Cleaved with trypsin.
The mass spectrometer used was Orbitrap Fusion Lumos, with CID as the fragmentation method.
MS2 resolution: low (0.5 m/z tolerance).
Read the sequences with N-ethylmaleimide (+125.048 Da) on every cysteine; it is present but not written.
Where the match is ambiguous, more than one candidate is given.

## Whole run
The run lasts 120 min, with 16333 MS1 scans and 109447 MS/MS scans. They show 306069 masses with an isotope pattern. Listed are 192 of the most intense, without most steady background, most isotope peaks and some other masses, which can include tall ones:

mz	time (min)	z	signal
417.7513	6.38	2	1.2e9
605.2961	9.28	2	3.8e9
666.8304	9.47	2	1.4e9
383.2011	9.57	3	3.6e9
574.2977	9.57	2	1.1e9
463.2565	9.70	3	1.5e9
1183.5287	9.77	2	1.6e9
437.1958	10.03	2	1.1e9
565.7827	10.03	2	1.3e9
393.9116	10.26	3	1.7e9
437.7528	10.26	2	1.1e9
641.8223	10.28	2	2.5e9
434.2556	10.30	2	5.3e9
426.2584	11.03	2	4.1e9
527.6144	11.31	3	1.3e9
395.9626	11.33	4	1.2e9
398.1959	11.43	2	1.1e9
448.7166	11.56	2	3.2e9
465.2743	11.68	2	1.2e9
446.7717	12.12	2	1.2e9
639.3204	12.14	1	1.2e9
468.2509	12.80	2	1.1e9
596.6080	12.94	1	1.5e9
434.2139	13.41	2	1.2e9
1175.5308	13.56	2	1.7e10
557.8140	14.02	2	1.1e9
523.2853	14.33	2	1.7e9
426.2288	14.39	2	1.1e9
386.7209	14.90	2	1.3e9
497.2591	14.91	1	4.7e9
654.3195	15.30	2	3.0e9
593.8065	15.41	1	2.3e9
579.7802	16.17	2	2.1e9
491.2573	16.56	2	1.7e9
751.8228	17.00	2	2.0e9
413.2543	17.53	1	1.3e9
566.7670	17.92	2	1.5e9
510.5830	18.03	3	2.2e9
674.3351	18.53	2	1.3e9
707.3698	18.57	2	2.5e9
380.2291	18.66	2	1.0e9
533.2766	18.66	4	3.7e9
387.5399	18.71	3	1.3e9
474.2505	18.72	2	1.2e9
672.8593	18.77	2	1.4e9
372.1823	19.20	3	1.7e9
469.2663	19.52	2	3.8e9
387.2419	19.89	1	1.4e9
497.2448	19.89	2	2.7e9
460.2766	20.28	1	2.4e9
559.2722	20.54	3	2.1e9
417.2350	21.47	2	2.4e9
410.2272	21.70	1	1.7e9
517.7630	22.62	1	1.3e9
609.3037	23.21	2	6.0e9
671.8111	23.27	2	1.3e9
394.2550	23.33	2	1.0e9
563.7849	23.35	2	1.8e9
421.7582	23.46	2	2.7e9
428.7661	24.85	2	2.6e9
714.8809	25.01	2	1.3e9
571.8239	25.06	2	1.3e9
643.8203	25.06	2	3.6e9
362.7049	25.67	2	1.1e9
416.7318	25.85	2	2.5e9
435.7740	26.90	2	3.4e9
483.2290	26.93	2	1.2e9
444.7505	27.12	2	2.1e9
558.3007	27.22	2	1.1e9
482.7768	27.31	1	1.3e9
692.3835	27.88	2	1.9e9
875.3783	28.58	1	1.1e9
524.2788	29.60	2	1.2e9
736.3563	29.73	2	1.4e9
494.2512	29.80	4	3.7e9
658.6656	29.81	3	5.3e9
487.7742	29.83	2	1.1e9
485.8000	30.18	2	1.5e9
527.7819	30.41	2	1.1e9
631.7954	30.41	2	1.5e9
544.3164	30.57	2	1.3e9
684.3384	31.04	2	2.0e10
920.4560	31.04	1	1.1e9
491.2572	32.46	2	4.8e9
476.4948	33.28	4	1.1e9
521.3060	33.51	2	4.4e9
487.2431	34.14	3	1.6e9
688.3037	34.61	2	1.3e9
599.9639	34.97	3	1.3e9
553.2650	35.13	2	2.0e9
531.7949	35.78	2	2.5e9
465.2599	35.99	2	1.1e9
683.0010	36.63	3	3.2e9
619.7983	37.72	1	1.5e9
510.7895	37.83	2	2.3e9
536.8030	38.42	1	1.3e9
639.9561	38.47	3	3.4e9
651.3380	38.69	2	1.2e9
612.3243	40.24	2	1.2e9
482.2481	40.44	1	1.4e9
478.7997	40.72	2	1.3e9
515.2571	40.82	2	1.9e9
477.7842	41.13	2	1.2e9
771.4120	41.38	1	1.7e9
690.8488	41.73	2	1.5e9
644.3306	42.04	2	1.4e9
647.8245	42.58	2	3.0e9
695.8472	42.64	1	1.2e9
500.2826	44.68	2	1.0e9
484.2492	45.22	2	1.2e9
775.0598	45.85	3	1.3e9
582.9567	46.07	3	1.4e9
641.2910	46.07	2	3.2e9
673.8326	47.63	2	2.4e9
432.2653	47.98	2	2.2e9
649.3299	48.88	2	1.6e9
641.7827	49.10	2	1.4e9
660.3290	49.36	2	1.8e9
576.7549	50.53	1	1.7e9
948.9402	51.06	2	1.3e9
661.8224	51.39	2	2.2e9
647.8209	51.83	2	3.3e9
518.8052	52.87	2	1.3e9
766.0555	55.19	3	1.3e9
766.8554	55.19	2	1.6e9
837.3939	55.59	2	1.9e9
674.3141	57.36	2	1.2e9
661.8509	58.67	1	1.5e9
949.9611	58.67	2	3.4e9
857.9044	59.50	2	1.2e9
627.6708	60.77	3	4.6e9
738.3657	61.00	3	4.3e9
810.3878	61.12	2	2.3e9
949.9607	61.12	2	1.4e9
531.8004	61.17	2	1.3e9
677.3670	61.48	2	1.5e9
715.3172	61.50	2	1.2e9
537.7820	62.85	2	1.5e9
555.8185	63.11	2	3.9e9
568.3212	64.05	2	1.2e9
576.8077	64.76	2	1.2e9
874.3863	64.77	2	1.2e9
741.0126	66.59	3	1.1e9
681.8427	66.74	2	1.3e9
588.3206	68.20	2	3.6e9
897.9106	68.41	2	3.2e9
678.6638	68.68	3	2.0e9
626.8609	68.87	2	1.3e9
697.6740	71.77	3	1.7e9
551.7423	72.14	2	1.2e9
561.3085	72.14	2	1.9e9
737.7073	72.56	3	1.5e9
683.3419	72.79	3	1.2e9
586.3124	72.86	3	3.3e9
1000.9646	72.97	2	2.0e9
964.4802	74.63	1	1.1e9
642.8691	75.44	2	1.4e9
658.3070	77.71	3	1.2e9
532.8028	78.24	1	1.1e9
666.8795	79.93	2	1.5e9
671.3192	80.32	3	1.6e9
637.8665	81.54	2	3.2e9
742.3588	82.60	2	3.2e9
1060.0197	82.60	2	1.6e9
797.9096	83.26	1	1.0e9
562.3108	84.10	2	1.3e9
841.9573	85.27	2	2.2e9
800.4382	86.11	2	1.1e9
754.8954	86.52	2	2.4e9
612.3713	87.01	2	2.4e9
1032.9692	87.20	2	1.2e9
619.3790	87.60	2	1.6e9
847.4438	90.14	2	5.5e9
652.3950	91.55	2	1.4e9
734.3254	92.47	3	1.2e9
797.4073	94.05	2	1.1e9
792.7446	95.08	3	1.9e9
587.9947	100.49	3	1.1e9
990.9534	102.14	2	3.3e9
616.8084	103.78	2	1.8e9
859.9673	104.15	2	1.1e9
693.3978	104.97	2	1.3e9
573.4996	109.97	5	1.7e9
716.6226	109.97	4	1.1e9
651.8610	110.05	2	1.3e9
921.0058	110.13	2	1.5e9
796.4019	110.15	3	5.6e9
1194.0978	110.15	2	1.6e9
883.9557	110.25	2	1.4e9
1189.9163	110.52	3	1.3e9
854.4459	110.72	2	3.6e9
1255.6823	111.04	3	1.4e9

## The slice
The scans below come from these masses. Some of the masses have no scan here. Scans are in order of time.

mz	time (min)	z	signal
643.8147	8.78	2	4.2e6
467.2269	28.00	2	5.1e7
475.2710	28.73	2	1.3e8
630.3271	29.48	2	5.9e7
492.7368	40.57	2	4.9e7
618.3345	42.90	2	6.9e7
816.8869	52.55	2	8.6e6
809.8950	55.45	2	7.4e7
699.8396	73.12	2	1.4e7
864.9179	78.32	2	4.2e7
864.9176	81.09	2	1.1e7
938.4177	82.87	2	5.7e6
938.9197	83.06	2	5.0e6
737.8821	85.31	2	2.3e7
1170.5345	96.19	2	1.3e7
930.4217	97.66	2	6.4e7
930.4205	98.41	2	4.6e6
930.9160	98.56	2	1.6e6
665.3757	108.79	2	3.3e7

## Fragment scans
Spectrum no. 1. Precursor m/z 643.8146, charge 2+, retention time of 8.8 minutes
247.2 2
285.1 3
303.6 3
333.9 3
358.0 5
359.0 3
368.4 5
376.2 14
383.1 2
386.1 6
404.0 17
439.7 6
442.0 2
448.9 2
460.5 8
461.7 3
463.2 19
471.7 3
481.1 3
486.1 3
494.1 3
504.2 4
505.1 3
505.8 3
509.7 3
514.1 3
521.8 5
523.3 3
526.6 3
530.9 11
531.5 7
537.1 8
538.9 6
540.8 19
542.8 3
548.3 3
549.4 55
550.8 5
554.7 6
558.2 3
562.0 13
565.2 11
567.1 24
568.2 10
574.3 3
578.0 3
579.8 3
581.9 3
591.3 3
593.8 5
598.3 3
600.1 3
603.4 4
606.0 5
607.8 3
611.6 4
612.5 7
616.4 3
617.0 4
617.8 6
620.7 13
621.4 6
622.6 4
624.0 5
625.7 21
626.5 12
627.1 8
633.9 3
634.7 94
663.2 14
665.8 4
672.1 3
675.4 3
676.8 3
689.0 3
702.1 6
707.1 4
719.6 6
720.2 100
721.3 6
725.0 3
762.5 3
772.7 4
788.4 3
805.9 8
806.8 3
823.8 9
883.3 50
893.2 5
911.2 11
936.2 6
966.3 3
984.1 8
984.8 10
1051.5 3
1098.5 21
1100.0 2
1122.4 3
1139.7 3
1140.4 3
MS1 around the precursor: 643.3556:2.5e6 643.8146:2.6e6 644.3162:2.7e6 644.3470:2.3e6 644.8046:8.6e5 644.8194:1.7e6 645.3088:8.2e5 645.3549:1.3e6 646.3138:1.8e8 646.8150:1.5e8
Rank 1: STNTYGTVSGTAK
P(correct): 99%
What each peak is:
  358.0 y4-H2O
  376.2 y4
  386.1 b4-H2O
  404.0 b4
  463.2 y5
  540.8 y11-H2O++
  549.4 y11++
  562.0 y6
  567.1 b5
  568.2 b5 M+1
  624.0 b6
  634.7 p-H2O++
  663.2 y7
  707.1 b7-H2O
  720.2 y8
  721.3 y8 M+1
  725.0 b7
  883.3 y9
  893.2 b9-H2O
  911.2 b9
  1098.5 y11
  1122.4 b12-H2O
  1140.4 b12

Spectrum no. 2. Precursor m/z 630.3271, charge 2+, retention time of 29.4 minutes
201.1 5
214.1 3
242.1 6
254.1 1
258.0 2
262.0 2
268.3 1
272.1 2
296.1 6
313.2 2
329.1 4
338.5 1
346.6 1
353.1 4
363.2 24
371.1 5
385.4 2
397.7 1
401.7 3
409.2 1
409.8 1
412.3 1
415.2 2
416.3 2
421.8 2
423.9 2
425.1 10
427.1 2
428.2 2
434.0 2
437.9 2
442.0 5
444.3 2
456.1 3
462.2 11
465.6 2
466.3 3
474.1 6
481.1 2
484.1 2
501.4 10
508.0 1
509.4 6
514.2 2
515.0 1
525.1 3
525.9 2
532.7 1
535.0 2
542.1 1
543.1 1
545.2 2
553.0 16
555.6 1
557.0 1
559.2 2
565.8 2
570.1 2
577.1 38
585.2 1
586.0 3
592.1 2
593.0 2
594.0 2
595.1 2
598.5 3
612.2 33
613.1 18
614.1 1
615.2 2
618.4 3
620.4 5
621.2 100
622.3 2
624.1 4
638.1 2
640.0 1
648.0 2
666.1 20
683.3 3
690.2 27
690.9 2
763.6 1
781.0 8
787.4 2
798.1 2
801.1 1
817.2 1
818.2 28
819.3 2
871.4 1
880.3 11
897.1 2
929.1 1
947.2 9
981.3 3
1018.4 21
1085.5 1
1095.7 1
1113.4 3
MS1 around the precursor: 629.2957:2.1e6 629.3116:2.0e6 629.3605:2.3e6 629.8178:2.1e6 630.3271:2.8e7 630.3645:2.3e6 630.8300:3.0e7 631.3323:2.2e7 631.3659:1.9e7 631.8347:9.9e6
Rank 1: QLAEQIDVTDK
P(correct): 99%
What each peak is:
  214.1 a2
  242.1 b2
  296.1 b3-NH3
  363.2 y3
  425.1 b4-NH3
  442.0 b4
  462.2 y4
  474.1 y8++
  553.0 b5-NH3
  577.1 y5
  621.2 p-H2O++
  666.1 b6-NH3
  683.3 b6
  690.2 y6
  781.0 b7-NH3
  798.1 b7
  818.2 y7
  819.3 y7 M+1
  880.3 b8-NH3
  947.2 y8
  981.3 b9-NH3
  1018.4 y9

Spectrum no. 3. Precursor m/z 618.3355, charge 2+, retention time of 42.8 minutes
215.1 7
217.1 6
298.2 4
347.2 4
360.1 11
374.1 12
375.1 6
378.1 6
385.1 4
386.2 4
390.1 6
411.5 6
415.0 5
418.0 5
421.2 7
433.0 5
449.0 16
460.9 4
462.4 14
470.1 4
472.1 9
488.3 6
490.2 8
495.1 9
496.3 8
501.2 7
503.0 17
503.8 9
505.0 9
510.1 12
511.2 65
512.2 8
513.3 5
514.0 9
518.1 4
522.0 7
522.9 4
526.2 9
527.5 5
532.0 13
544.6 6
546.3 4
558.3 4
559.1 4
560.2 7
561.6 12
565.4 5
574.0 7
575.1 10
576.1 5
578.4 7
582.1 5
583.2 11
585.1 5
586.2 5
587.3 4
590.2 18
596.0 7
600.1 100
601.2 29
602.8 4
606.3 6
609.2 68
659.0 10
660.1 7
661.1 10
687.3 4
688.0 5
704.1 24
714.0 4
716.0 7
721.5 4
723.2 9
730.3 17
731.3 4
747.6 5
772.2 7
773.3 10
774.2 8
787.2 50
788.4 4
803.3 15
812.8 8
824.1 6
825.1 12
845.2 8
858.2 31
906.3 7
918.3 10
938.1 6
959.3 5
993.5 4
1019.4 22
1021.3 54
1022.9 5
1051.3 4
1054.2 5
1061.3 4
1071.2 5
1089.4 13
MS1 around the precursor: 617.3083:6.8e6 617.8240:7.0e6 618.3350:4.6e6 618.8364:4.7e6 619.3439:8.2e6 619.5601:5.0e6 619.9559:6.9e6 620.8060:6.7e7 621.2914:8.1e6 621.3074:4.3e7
Rank 1: LTYAGNLENLK
P(correct): 99%
What each peak is:
  360.1 b3-H2O
  374.1 y3
  378.1 b3
  449.0 b4
  503.0 y4
  511.2 y9++
  561.6 y10++
  609.2 p-H2O++
  730.3 y6
  731.3 y6 M+1
  787.2 y7
  788.4 y7 M+1
  845.2 b8-NH3
  858.2 y8
  959.3 b9-NH3
  1021.3 y9
  1089.4 b10

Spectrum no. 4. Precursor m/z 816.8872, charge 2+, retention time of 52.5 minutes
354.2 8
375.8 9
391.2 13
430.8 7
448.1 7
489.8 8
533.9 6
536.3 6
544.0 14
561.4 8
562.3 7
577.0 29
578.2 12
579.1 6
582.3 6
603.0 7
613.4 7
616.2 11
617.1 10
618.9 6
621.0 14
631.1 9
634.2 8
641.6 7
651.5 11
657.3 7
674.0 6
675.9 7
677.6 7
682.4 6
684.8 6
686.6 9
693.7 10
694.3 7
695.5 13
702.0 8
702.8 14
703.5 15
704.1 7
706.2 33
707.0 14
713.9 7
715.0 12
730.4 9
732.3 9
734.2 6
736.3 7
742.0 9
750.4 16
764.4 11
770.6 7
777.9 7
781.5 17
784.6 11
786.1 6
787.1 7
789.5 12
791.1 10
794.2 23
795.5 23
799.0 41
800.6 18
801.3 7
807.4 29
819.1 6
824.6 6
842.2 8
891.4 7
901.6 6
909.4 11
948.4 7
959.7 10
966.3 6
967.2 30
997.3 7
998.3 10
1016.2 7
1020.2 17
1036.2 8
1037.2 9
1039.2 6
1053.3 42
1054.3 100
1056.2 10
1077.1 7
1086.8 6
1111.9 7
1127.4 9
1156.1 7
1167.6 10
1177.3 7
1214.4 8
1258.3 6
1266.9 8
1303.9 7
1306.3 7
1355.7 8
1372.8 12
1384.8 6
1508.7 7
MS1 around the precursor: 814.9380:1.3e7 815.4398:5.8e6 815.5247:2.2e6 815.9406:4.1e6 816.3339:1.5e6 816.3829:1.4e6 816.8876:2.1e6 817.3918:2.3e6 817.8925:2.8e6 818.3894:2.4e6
Rank 1: no confident match

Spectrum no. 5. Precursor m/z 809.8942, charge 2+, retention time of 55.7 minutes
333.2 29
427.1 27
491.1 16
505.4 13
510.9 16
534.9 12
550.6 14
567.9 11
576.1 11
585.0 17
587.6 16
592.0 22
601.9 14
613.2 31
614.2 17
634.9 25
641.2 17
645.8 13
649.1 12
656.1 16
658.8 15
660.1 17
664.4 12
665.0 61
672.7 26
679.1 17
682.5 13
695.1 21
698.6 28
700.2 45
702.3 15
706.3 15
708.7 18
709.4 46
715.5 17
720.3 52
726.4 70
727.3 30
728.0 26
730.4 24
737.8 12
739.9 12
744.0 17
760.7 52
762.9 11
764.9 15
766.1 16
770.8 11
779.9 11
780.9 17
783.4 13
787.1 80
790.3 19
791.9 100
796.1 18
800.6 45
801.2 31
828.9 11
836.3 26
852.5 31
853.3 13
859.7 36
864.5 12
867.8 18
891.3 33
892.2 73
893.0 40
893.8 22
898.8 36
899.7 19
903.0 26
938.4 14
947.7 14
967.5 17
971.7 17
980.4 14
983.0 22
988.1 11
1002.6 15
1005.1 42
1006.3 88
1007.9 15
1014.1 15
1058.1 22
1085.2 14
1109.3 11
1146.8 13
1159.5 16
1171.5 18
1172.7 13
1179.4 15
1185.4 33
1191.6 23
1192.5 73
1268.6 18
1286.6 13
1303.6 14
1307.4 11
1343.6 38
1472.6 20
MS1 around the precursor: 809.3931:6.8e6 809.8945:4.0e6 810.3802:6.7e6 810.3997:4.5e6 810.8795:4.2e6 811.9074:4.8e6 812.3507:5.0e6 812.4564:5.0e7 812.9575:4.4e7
Rank 1: FAAHWLGDNTATWK as its M+1 isotope
P(correct): 99%
What each peak is:
  333.2 y2
  427.1 b4
  505.4 y4
  613.2 b5
  665.0 y11++
  700.2 y12++
  702.3 y6-H2O
  720.3 y6
  726.4 b6
  727.3 b6 M+1
  783.4 b7
  800.6 p-H2O++
  892.2 y8
  1005.1 y9
  1191.6 y10

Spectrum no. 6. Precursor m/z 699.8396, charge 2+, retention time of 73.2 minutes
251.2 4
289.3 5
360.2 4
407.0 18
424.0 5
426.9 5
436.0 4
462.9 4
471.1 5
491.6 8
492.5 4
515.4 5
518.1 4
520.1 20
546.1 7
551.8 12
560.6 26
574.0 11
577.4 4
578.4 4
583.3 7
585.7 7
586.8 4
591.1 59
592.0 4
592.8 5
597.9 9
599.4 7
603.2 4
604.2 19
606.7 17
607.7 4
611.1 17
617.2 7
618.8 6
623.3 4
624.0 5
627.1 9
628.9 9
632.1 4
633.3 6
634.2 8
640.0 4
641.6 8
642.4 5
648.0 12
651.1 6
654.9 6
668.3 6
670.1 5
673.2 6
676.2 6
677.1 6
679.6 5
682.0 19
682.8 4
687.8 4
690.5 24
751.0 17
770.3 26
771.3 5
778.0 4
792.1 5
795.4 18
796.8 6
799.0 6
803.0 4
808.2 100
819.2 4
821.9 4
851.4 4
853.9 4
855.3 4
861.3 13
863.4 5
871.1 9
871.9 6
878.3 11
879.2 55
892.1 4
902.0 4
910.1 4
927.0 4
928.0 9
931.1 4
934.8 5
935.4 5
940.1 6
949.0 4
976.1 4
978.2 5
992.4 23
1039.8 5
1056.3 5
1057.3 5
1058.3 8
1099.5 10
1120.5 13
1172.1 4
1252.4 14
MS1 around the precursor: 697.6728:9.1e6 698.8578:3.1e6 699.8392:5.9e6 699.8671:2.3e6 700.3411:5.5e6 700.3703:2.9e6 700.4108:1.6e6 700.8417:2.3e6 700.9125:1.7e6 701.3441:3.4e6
Rank 1: MFQLAGFDEAAAK
P(correct): 99%
What each peak is:
  360.2 y4
  407.0 b3
  471.1 y5-H2O
  520.1 b4
  551.8 y11-H2O++
  560.6 y11++
  574.0 b5-NH3
  591.1 b5
  592.0 b5 M+1
  604.2 y6
  648.0 b6
  690.5 p-H2O++
  795.4 b7
  808.2 y8
  861.3 y9-H2O
  879.2 y9
  992.4 y10
  1120.5 y11
  1252.4 b12

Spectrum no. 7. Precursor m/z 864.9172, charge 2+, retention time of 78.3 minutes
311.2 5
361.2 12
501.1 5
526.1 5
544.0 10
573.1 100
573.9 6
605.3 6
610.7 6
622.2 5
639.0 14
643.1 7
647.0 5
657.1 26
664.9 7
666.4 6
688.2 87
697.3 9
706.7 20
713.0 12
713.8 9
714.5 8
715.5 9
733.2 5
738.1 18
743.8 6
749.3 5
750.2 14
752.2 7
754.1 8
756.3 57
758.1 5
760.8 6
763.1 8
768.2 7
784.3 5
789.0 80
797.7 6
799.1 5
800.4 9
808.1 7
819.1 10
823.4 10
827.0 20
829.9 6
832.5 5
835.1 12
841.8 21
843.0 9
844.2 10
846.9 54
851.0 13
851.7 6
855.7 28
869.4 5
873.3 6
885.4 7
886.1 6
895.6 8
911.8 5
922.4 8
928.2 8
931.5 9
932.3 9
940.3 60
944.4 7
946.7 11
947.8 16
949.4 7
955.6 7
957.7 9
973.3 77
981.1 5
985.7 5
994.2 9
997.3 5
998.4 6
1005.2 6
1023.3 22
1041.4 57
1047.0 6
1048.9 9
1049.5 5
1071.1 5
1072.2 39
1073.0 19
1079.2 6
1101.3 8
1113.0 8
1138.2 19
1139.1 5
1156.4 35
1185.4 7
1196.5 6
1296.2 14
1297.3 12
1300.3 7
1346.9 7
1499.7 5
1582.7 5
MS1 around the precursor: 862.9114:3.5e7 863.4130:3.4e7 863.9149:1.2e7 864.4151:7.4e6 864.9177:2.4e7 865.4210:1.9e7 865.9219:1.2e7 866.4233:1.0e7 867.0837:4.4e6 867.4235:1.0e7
Rank 1: EIDADIVLATDPDADR
P(correct): 99%
What each peak is:
  361.2 y3
  526.1 b5-H2O
  544.0 b5
  573.1 y5
  573.9 y5 M+1
  639.0 b6-H2O
  657.1 b6
  688.2 y6
  738.1 b7-H2O
  743.8 y14++
  756.3 b7
  789.0 y7
  800.4 y15++
  855.7 p-H2O++
  869.4 b8
  922.4 b9-H2O
  940.3 b9
  973.3 y9
  1023.3 b10-H2O
  1041.4 b10
  1072.2 y10
  1156.4 b11
  1185.4 y11
  1582.7 y15-NH3

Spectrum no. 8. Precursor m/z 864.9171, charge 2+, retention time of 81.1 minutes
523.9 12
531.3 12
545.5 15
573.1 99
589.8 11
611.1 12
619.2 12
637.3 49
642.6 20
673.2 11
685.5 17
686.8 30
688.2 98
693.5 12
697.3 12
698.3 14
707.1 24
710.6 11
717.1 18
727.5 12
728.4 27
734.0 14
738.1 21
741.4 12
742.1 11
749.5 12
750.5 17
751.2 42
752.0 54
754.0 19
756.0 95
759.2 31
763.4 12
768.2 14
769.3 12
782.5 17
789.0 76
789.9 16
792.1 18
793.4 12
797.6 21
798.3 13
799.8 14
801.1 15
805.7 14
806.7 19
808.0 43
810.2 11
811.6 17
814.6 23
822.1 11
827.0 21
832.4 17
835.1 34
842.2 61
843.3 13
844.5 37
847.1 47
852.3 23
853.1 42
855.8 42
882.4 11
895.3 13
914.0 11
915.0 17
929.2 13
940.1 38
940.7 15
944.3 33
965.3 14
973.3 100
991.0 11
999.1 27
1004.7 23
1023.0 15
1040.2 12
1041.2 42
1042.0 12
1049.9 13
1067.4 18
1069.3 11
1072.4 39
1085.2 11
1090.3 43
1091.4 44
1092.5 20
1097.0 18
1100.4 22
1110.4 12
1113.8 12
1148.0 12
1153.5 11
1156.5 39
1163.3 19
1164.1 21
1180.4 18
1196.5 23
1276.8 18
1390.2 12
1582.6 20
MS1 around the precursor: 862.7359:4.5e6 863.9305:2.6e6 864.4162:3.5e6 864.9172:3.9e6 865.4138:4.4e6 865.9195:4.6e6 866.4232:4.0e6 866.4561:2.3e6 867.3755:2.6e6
The same precursor as scan 7, but 3 min later. Recurring here: that scan's b7, b10, b11, y5, y6, y7, y9 and y10.
Rank 1: EIDADIVLATDPDADR
P(correct): 90%
What each peak is:
  573.1 y5
  688.2 y6
  738.1 b7-H2O
  756.0 b7
  789.0 y7
  789.9 y7 M+1
  855.8 p-H2O++
  973.3 y9
  1041.2 b10
  1072.4 y10
  1156.5 b11

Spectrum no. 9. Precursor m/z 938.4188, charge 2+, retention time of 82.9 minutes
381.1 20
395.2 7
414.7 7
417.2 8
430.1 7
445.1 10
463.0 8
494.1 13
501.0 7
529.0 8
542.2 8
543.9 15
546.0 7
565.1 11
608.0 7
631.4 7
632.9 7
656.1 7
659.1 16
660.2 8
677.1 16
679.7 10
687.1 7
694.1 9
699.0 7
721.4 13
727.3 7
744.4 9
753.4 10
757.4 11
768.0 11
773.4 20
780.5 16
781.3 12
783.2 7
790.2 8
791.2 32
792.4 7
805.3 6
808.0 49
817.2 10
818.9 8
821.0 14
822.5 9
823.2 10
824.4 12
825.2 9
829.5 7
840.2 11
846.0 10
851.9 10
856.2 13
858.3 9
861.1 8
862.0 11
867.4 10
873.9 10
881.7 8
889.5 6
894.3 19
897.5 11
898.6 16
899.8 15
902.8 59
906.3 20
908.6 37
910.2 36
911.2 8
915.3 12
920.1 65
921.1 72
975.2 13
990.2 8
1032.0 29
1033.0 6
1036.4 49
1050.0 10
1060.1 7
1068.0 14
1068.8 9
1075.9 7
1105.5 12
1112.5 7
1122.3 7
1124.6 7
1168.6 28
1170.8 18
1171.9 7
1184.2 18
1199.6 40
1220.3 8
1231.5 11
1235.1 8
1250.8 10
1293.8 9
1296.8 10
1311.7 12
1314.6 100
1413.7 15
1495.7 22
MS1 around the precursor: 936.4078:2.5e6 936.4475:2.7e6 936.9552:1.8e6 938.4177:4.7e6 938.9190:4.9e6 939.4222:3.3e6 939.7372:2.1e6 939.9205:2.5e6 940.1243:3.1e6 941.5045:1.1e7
Rank 1: EGEFVDYDINEALSM[+15.9949]K
P(correct): 99%
What each peak is:
  381.1 y3
  445.1 b4-H2O
  463.0 b4
  494.1 y4
  565.1 y5
  677.1 b6
  694.1 y6
  791.2 y7-NH3
  792.4 y7-NH3 M+1
  840.2 b7
  873.9 y15++
  921.1 y8
  1036.4 y9
  1199.6 y10
  1311.7 b11
  1314.6 y11
  1413.7 y12
  1495.7 b13

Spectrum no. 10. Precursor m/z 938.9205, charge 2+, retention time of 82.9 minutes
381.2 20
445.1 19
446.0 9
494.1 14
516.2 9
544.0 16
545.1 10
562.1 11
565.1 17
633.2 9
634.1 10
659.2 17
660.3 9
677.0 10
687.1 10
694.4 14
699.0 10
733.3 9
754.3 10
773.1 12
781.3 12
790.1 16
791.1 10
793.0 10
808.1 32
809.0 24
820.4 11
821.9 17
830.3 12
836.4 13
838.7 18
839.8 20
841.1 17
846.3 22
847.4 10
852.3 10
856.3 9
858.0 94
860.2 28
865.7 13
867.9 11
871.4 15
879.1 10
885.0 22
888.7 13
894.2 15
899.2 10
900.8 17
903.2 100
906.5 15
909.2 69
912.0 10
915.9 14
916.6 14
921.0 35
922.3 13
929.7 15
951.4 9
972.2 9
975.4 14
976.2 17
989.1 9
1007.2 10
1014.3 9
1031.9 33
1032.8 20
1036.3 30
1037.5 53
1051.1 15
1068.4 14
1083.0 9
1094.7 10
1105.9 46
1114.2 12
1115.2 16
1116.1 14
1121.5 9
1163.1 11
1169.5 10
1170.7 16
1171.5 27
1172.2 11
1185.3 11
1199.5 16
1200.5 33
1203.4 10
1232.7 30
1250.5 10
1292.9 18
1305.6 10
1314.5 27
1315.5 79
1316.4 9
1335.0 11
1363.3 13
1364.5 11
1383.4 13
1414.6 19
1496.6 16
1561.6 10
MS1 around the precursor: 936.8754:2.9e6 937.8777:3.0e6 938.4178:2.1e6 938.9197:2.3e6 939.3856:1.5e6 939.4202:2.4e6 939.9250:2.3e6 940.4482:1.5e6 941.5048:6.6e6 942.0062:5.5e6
Compared with scan 9, this peptide measures about 1.00 Da heavier. The peaks in common include scan 9's y3, y4, y5 and y6.
Rank 1: EGEFVDYDIN[+0.9840]EALSM[+15.9949]K
P(correct): 65%
Other contenders: EGEFVDYDINEALSM[+15.9949]K as its M+1 isotope, 25%
What each peak is for the leading candidate:
  381.2 y3
  445.1 b4-H2O
  494.1 y4
  562.1 b5
  565.1 y5
  659.2 b6-H2O
  660.3 b6-H2O M+1
  694.4 y6
  922.3 y8
  1037.5 y9
  1068.4 b9
  1200.5 y10
  1315.5 y11
  1316.4 y11 M+1
  1383.4 b12
  1414.6 y12
  1496.6 b13
  1561.6 y13

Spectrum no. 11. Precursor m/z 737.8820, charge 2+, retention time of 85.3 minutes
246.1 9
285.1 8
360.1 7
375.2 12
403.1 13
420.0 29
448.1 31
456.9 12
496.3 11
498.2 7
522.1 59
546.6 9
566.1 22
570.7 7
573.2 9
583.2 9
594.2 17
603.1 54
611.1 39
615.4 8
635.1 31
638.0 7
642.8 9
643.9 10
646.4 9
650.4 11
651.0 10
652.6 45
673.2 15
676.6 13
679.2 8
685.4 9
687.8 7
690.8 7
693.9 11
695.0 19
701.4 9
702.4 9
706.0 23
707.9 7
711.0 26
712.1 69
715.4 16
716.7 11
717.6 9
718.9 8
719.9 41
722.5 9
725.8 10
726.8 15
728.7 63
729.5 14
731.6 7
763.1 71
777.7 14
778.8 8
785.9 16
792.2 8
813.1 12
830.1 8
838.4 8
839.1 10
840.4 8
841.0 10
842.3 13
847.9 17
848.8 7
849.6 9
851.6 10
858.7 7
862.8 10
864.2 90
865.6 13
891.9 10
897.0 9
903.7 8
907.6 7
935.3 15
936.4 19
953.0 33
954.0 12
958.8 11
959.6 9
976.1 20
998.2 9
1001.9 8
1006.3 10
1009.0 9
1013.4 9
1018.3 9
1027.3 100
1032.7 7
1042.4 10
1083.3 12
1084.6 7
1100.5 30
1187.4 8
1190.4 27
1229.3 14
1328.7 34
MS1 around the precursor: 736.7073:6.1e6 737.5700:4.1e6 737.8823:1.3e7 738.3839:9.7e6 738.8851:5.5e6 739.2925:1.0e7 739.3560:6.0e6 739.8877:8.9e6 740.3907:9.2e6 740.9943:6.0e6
Rank 1: GLNYYTGAIFEVK
P(correct): 99%
What each peak is:
  246.1 y2
  285.1 b3
  375.2 y3
  420.0 a4
  448.1 b4
  522.1 y4
  594.2 b5-NH3
  611.1 b5
  635.1 y5
  652.6 y11++
  695.0 b6-NH3
  712.1 b6
  728.7 p-H2O++
  763.1 y7
  840.4 b8
  864.2 y8
  935.3 b9-H2O
  953.0 b9
  954.0 b9 M+1
  1027.3 y9
  1083.3 b10-NH3
  1100.5 b10
  1190.4 y10
  1229.3 b11
  1328.7 b12

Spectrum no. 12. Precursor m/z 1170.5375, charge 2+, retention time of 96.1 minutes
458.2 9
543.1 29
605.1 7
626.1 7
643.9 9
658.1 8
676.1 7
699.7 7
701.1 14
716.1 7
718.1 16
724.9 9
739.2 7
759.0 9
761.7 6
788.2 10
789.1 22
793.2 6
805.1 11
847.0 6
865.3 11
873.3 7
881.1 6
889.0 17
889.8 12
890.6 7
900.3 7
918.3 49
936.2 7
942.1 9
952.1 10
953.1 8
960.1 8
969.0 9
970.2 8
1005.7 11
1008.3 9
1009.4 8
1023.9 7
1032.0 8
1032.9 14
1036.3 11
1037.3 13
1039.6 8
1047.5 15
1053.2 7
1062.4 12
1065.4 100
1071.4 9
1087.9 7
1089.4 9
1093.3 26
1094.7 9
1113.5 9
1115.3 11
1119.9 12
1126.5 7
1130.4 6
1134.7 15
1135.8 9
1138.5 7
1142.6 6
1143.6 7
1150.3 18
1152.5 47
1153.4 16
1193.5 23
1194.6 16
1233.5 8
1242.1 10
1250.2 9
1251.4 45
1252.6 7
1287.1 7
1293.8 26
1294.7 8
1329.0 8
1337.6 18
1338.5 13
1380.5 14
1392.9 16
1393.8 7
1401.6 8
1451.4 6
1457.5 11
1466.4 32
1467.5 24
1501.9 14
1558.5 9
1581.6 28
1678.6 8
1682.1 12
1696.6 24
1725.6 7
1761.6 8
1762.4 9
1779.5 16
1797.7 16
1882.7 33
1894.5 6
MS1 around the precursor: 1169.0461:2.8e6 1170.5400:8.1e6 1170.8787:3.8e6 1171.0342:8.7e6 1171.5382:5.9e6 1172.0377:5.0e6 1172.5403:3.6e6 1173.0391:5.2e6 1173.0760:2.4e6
Rank 1: TPMQWDNSETGGFTSGTPWLK
P(correct): 99%
What each peak is:
  458.2 b4
  543.1 y4
  643.9 b5 or y5
  701.1 y6
  759.0 b6
  788.2 y7
  873.3 b7
  942.1 b8-H2O or y17++
  960.1 b8
  1005.7 y18++
  1036.3 y9
  1071.4 b9-H2O or y19++
  1089.4 b9
  1093.3 y10
  1119.9 y20++
  1150.3 y11
  1233.5 y12-H2O
  1251.4 y12
  1380.5 y13
  1451.4 b13
  1581.6 y15
  1696.6 y16 or b16
  1779.5 b17-H2O
  1797.7 b17
  1882.7 y17
  1894.5 b18

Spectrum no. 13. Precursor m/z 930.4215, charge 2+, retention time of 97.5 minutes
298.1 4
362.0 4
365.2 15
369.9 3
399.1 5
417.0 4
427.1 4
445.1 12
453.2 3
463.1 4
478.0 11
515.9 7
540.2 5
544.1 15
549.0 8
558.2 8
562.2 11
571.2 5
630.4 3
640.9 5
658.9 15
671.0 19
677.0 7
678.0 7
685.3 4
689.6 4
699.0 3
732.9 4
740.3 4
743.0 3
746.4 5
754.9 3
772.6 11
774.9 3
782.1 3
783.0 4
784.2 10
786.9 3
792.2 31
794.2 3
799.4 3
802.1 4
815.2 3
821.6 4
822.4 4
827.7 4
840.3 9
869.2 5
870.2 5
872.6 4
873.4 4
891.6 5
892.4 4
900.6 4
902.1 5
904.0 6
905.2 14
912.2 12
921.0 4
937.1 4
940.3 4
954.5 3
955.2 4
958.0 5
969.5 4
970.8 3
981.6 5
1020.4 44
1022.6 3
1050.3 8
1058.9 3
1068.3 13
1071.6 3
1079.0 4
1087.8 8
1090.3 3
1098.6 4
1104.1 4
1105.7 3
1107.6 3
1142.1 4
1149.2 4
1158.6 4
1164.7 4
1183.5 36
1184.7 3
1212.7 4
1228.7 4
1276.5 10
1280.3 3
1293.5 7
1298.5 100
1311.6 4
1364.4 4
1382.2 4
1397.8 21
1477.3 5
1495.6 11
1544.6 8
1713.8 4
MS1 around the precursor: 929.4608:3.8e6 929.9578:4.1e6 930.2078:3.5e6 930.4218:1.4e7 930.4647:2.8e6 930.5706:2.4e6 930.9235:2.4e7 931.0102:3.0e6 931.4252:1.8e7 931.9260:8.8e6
Compared with scan 9, the neutral mass is about 15.99 Da lighter. Recurring here: scan 9's b4, b7, b11 and b13. Moved by the same mass: that scan's y3 to 365.2, y4 to 478.0, y5 to 549.0, y8 to 905.2, y9 to 1020.4.
Rank 1: EGEFVDYDINEALSMK
P(correct): 99%
What each peak is:
  298.1 b3-H2O
  365.2 y3
  445.1 b4-H2O
  463.1 b4
  478.0 y4
  544.1 b5-H2O
  549.0 y5
  562.2 b5
  658.9 b6-H2O
  772.6 y13++
  792.2 y7
  822.4 b7-H2O
  840.3 b7
  905.2 y8
  955.2 b8
  1020.4 y9
  1050.3 b9-H2O
  1068.3 b9
  1183.5 y10
  1184.7 y10 M+1
  1293.5 b11-H2O
  1298.5 y11
  1311.6 b11
  1364.4 b12-H2O
  1397.8 y12
  1495.6 b13
  1544.6 y13

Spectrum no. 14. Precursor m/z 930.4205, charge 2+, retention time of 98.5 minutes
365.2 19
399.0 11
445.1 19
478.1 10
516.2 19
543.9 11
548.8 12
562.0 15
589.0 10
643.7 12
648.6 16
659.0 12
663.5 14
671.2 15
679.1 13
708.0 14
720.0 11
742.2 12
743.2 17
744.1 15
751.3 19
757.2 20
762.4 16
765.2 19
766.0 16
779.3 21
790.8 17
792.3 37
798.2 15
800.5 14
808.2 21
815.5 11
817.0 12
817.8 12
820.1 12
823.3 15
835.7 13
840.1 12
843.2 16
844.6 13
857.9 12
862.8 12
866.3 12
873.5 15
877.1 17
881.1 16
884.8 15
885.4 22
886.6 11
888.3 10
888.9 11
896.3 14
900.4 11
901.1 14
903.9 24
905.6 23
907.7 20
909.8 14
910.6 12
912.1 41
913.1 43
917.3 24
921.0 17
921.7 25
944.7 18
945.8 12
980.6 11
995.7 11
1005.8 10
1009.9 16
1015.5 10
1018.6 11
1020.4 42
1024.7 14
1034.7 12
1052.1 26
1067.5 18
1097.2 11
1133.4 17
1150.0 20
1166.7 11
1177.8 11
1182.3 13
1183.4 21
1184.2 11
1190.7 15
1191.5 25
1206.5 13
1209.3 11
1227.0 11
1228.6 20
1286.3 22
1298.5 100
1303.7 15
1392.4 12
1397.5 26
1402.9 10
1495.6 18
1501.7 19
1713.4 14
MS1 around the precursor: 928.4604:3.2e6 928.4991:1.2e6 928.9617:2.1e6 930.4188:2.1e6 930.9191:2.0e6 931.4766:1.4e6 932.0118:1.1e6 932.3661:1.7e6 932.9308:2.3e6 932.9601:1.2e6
Same precursor as scan 13. Recurring here: scan 13's b13, y3, y4, y7, y9, y10, y11 and y12.
Rank 1: EGEFVDYDINEALSMK
P(correct): 99%
What each peak is:
  365.2 y3
  445.1 b4-H2O
  478.1 y4
  792.3 y7
  840.1 b7
  1020.4 y9
  1182.3 b10
  1183.4 y10
  1298.5 y11
  1397.5 y12
  1495.6 b13

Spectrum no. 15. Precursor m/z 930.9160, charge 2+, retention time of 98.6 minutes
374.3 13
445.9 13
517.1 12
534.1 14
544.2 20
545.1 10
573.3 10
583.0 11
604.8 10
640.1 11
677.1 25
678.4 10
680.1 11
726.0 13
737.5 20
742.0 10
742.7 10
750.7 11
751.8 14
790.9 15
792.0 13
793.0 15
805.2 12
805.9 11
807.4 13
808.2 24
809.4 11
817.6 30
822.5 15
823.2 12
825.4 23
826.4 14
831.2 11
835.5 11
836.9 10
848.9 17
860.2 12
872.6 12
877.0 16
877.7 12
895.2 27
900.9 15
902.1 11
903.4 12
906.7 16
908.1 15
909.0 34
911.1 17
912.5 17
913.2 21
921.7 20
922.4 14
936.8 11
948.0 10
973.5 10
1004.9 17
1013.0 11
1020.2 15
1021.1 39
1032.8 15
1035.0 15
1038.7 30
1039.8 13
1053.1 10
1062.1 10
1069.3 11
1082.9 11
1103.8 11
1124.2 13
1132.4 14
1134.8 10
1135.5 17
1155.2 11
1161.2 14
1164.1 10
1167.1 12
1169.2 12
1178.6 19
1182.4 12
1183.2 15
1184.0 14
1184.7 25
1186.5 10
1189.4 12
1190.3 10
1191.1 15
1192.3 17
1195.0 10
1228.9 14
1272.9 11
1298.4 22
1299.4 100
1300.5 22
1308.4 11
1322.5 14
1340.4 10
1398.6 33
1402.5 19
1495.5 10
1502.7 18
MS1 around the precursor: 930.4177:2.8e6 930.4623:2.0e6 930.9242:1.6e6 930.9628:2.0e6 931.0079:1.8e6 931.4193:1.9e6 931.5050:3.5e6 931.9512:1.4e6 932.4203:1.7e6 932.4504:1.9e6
Compared with scan 9, this peptide measures about 15.01 Da lighter. The peaks in common include that scan's b6. Shifted by that mass: scan 9's y9 to 1021.1, y11 to 1299.4, y12 to 1398.6.
Rank 1: EGEFVDYDIN[+0.9840]EALSMK
P(correct): 60%
What each peak is:
  534.1 a5
  544.2 b5-H2O
  545.1 b5-H2O M+1
  677.1 b6
  921.7 p-H2O++
  1021.1 y9
  1183.2 b10
  1299.4 y11
  1300.5 y11 M+1
  1398.6 y12

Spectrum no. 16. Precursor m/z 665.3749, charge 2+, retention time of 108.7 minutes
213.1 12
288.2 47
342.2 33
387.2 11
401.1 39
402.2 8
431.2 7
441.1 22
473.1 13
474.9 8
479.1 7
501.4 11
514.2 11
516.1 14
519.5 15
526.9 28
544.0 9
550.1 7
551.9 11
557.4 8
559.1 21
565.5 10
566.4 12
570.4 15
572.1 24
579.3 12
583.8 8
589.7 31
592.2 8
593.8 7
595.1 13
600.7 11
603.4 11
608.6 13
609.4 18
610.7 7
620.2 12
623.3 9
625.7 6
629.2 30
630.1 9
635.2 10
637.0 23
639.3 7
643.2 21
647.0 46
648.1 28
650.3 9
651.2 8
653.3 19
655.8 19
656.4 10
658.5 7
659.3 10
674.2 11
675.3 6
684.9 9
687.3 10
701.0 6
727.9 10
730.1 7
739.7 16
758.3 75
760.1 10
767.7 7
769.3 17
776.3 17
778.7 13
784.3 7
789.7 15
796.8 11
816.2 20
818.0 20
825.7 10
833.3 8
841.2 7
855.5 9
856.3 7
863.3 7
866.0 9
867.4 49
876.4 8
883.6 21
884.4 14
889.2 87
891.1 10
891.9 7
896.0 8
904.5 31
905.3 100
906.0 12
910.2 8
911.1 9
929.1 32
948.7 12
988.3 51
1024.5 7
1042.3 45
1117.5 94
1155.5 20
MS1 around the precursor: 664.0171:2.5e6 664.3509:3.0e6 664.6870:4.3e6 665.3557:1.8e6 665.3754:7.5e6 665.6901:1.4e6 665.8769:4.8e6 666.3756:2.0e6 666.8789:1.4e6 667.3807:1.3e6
Rank 1: LVEVMDELLLR
P(correct): 99%
What each peak is:
  213.1 b2
  288.2 y2
  342.2 b3
  401.1 y3
  402.2 y3 M+1
  441.1 b4
  514.2 y4
  550.1 y9-H2O++
  559.1 y9++
  572.1 b5
  608.6 y10++
  643.2 y5
  656.4 p-H2O++
  687.3 b6
  758.3 y6
  816.2 b7
  889.2 y7
  988.3 y8
  1024.5 b9-H2O
  1042.3 b9
  1117.5 y9
  1155.5 b10

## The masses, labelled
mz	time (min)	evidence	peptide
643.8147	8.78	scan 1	STNTYGTVSGTAK
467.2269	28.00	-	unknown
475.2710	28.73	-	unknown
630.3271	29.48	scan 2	QLAEQIDVTDK
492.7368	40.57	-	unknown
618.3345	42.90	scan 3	LTYAGNLENLK
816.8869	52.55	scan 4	unknown
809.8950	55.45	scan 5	FAAHWLGDNTATWK as its M+1 isotope
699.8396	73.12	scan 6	MFQLAGFDEAAAK
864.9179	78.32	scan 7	EIDADIVLATDPDADR
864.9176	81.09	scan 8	EIDADIVLATDPDADR
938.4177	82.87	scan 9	EGEFVDYDINEALSM[+15.9949]K
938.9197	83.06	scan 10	EGEFVDYDIN[+0.9840]EALSM[+15.9949]K (uncertain)
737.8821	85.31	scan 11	GLNYYTGAIFEVK
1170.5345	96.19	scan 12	TPMQWDNSETGGFTSGTPWLK
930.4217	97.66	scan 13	EGEFVDYDINEALSMK
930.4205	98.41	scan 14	EGEFVDYDINEALSMK
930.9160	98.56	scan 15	EGEFVDYDIN[+0.9840]EALSMK (uncertain)
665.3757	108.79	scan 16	LVEVMDELLLR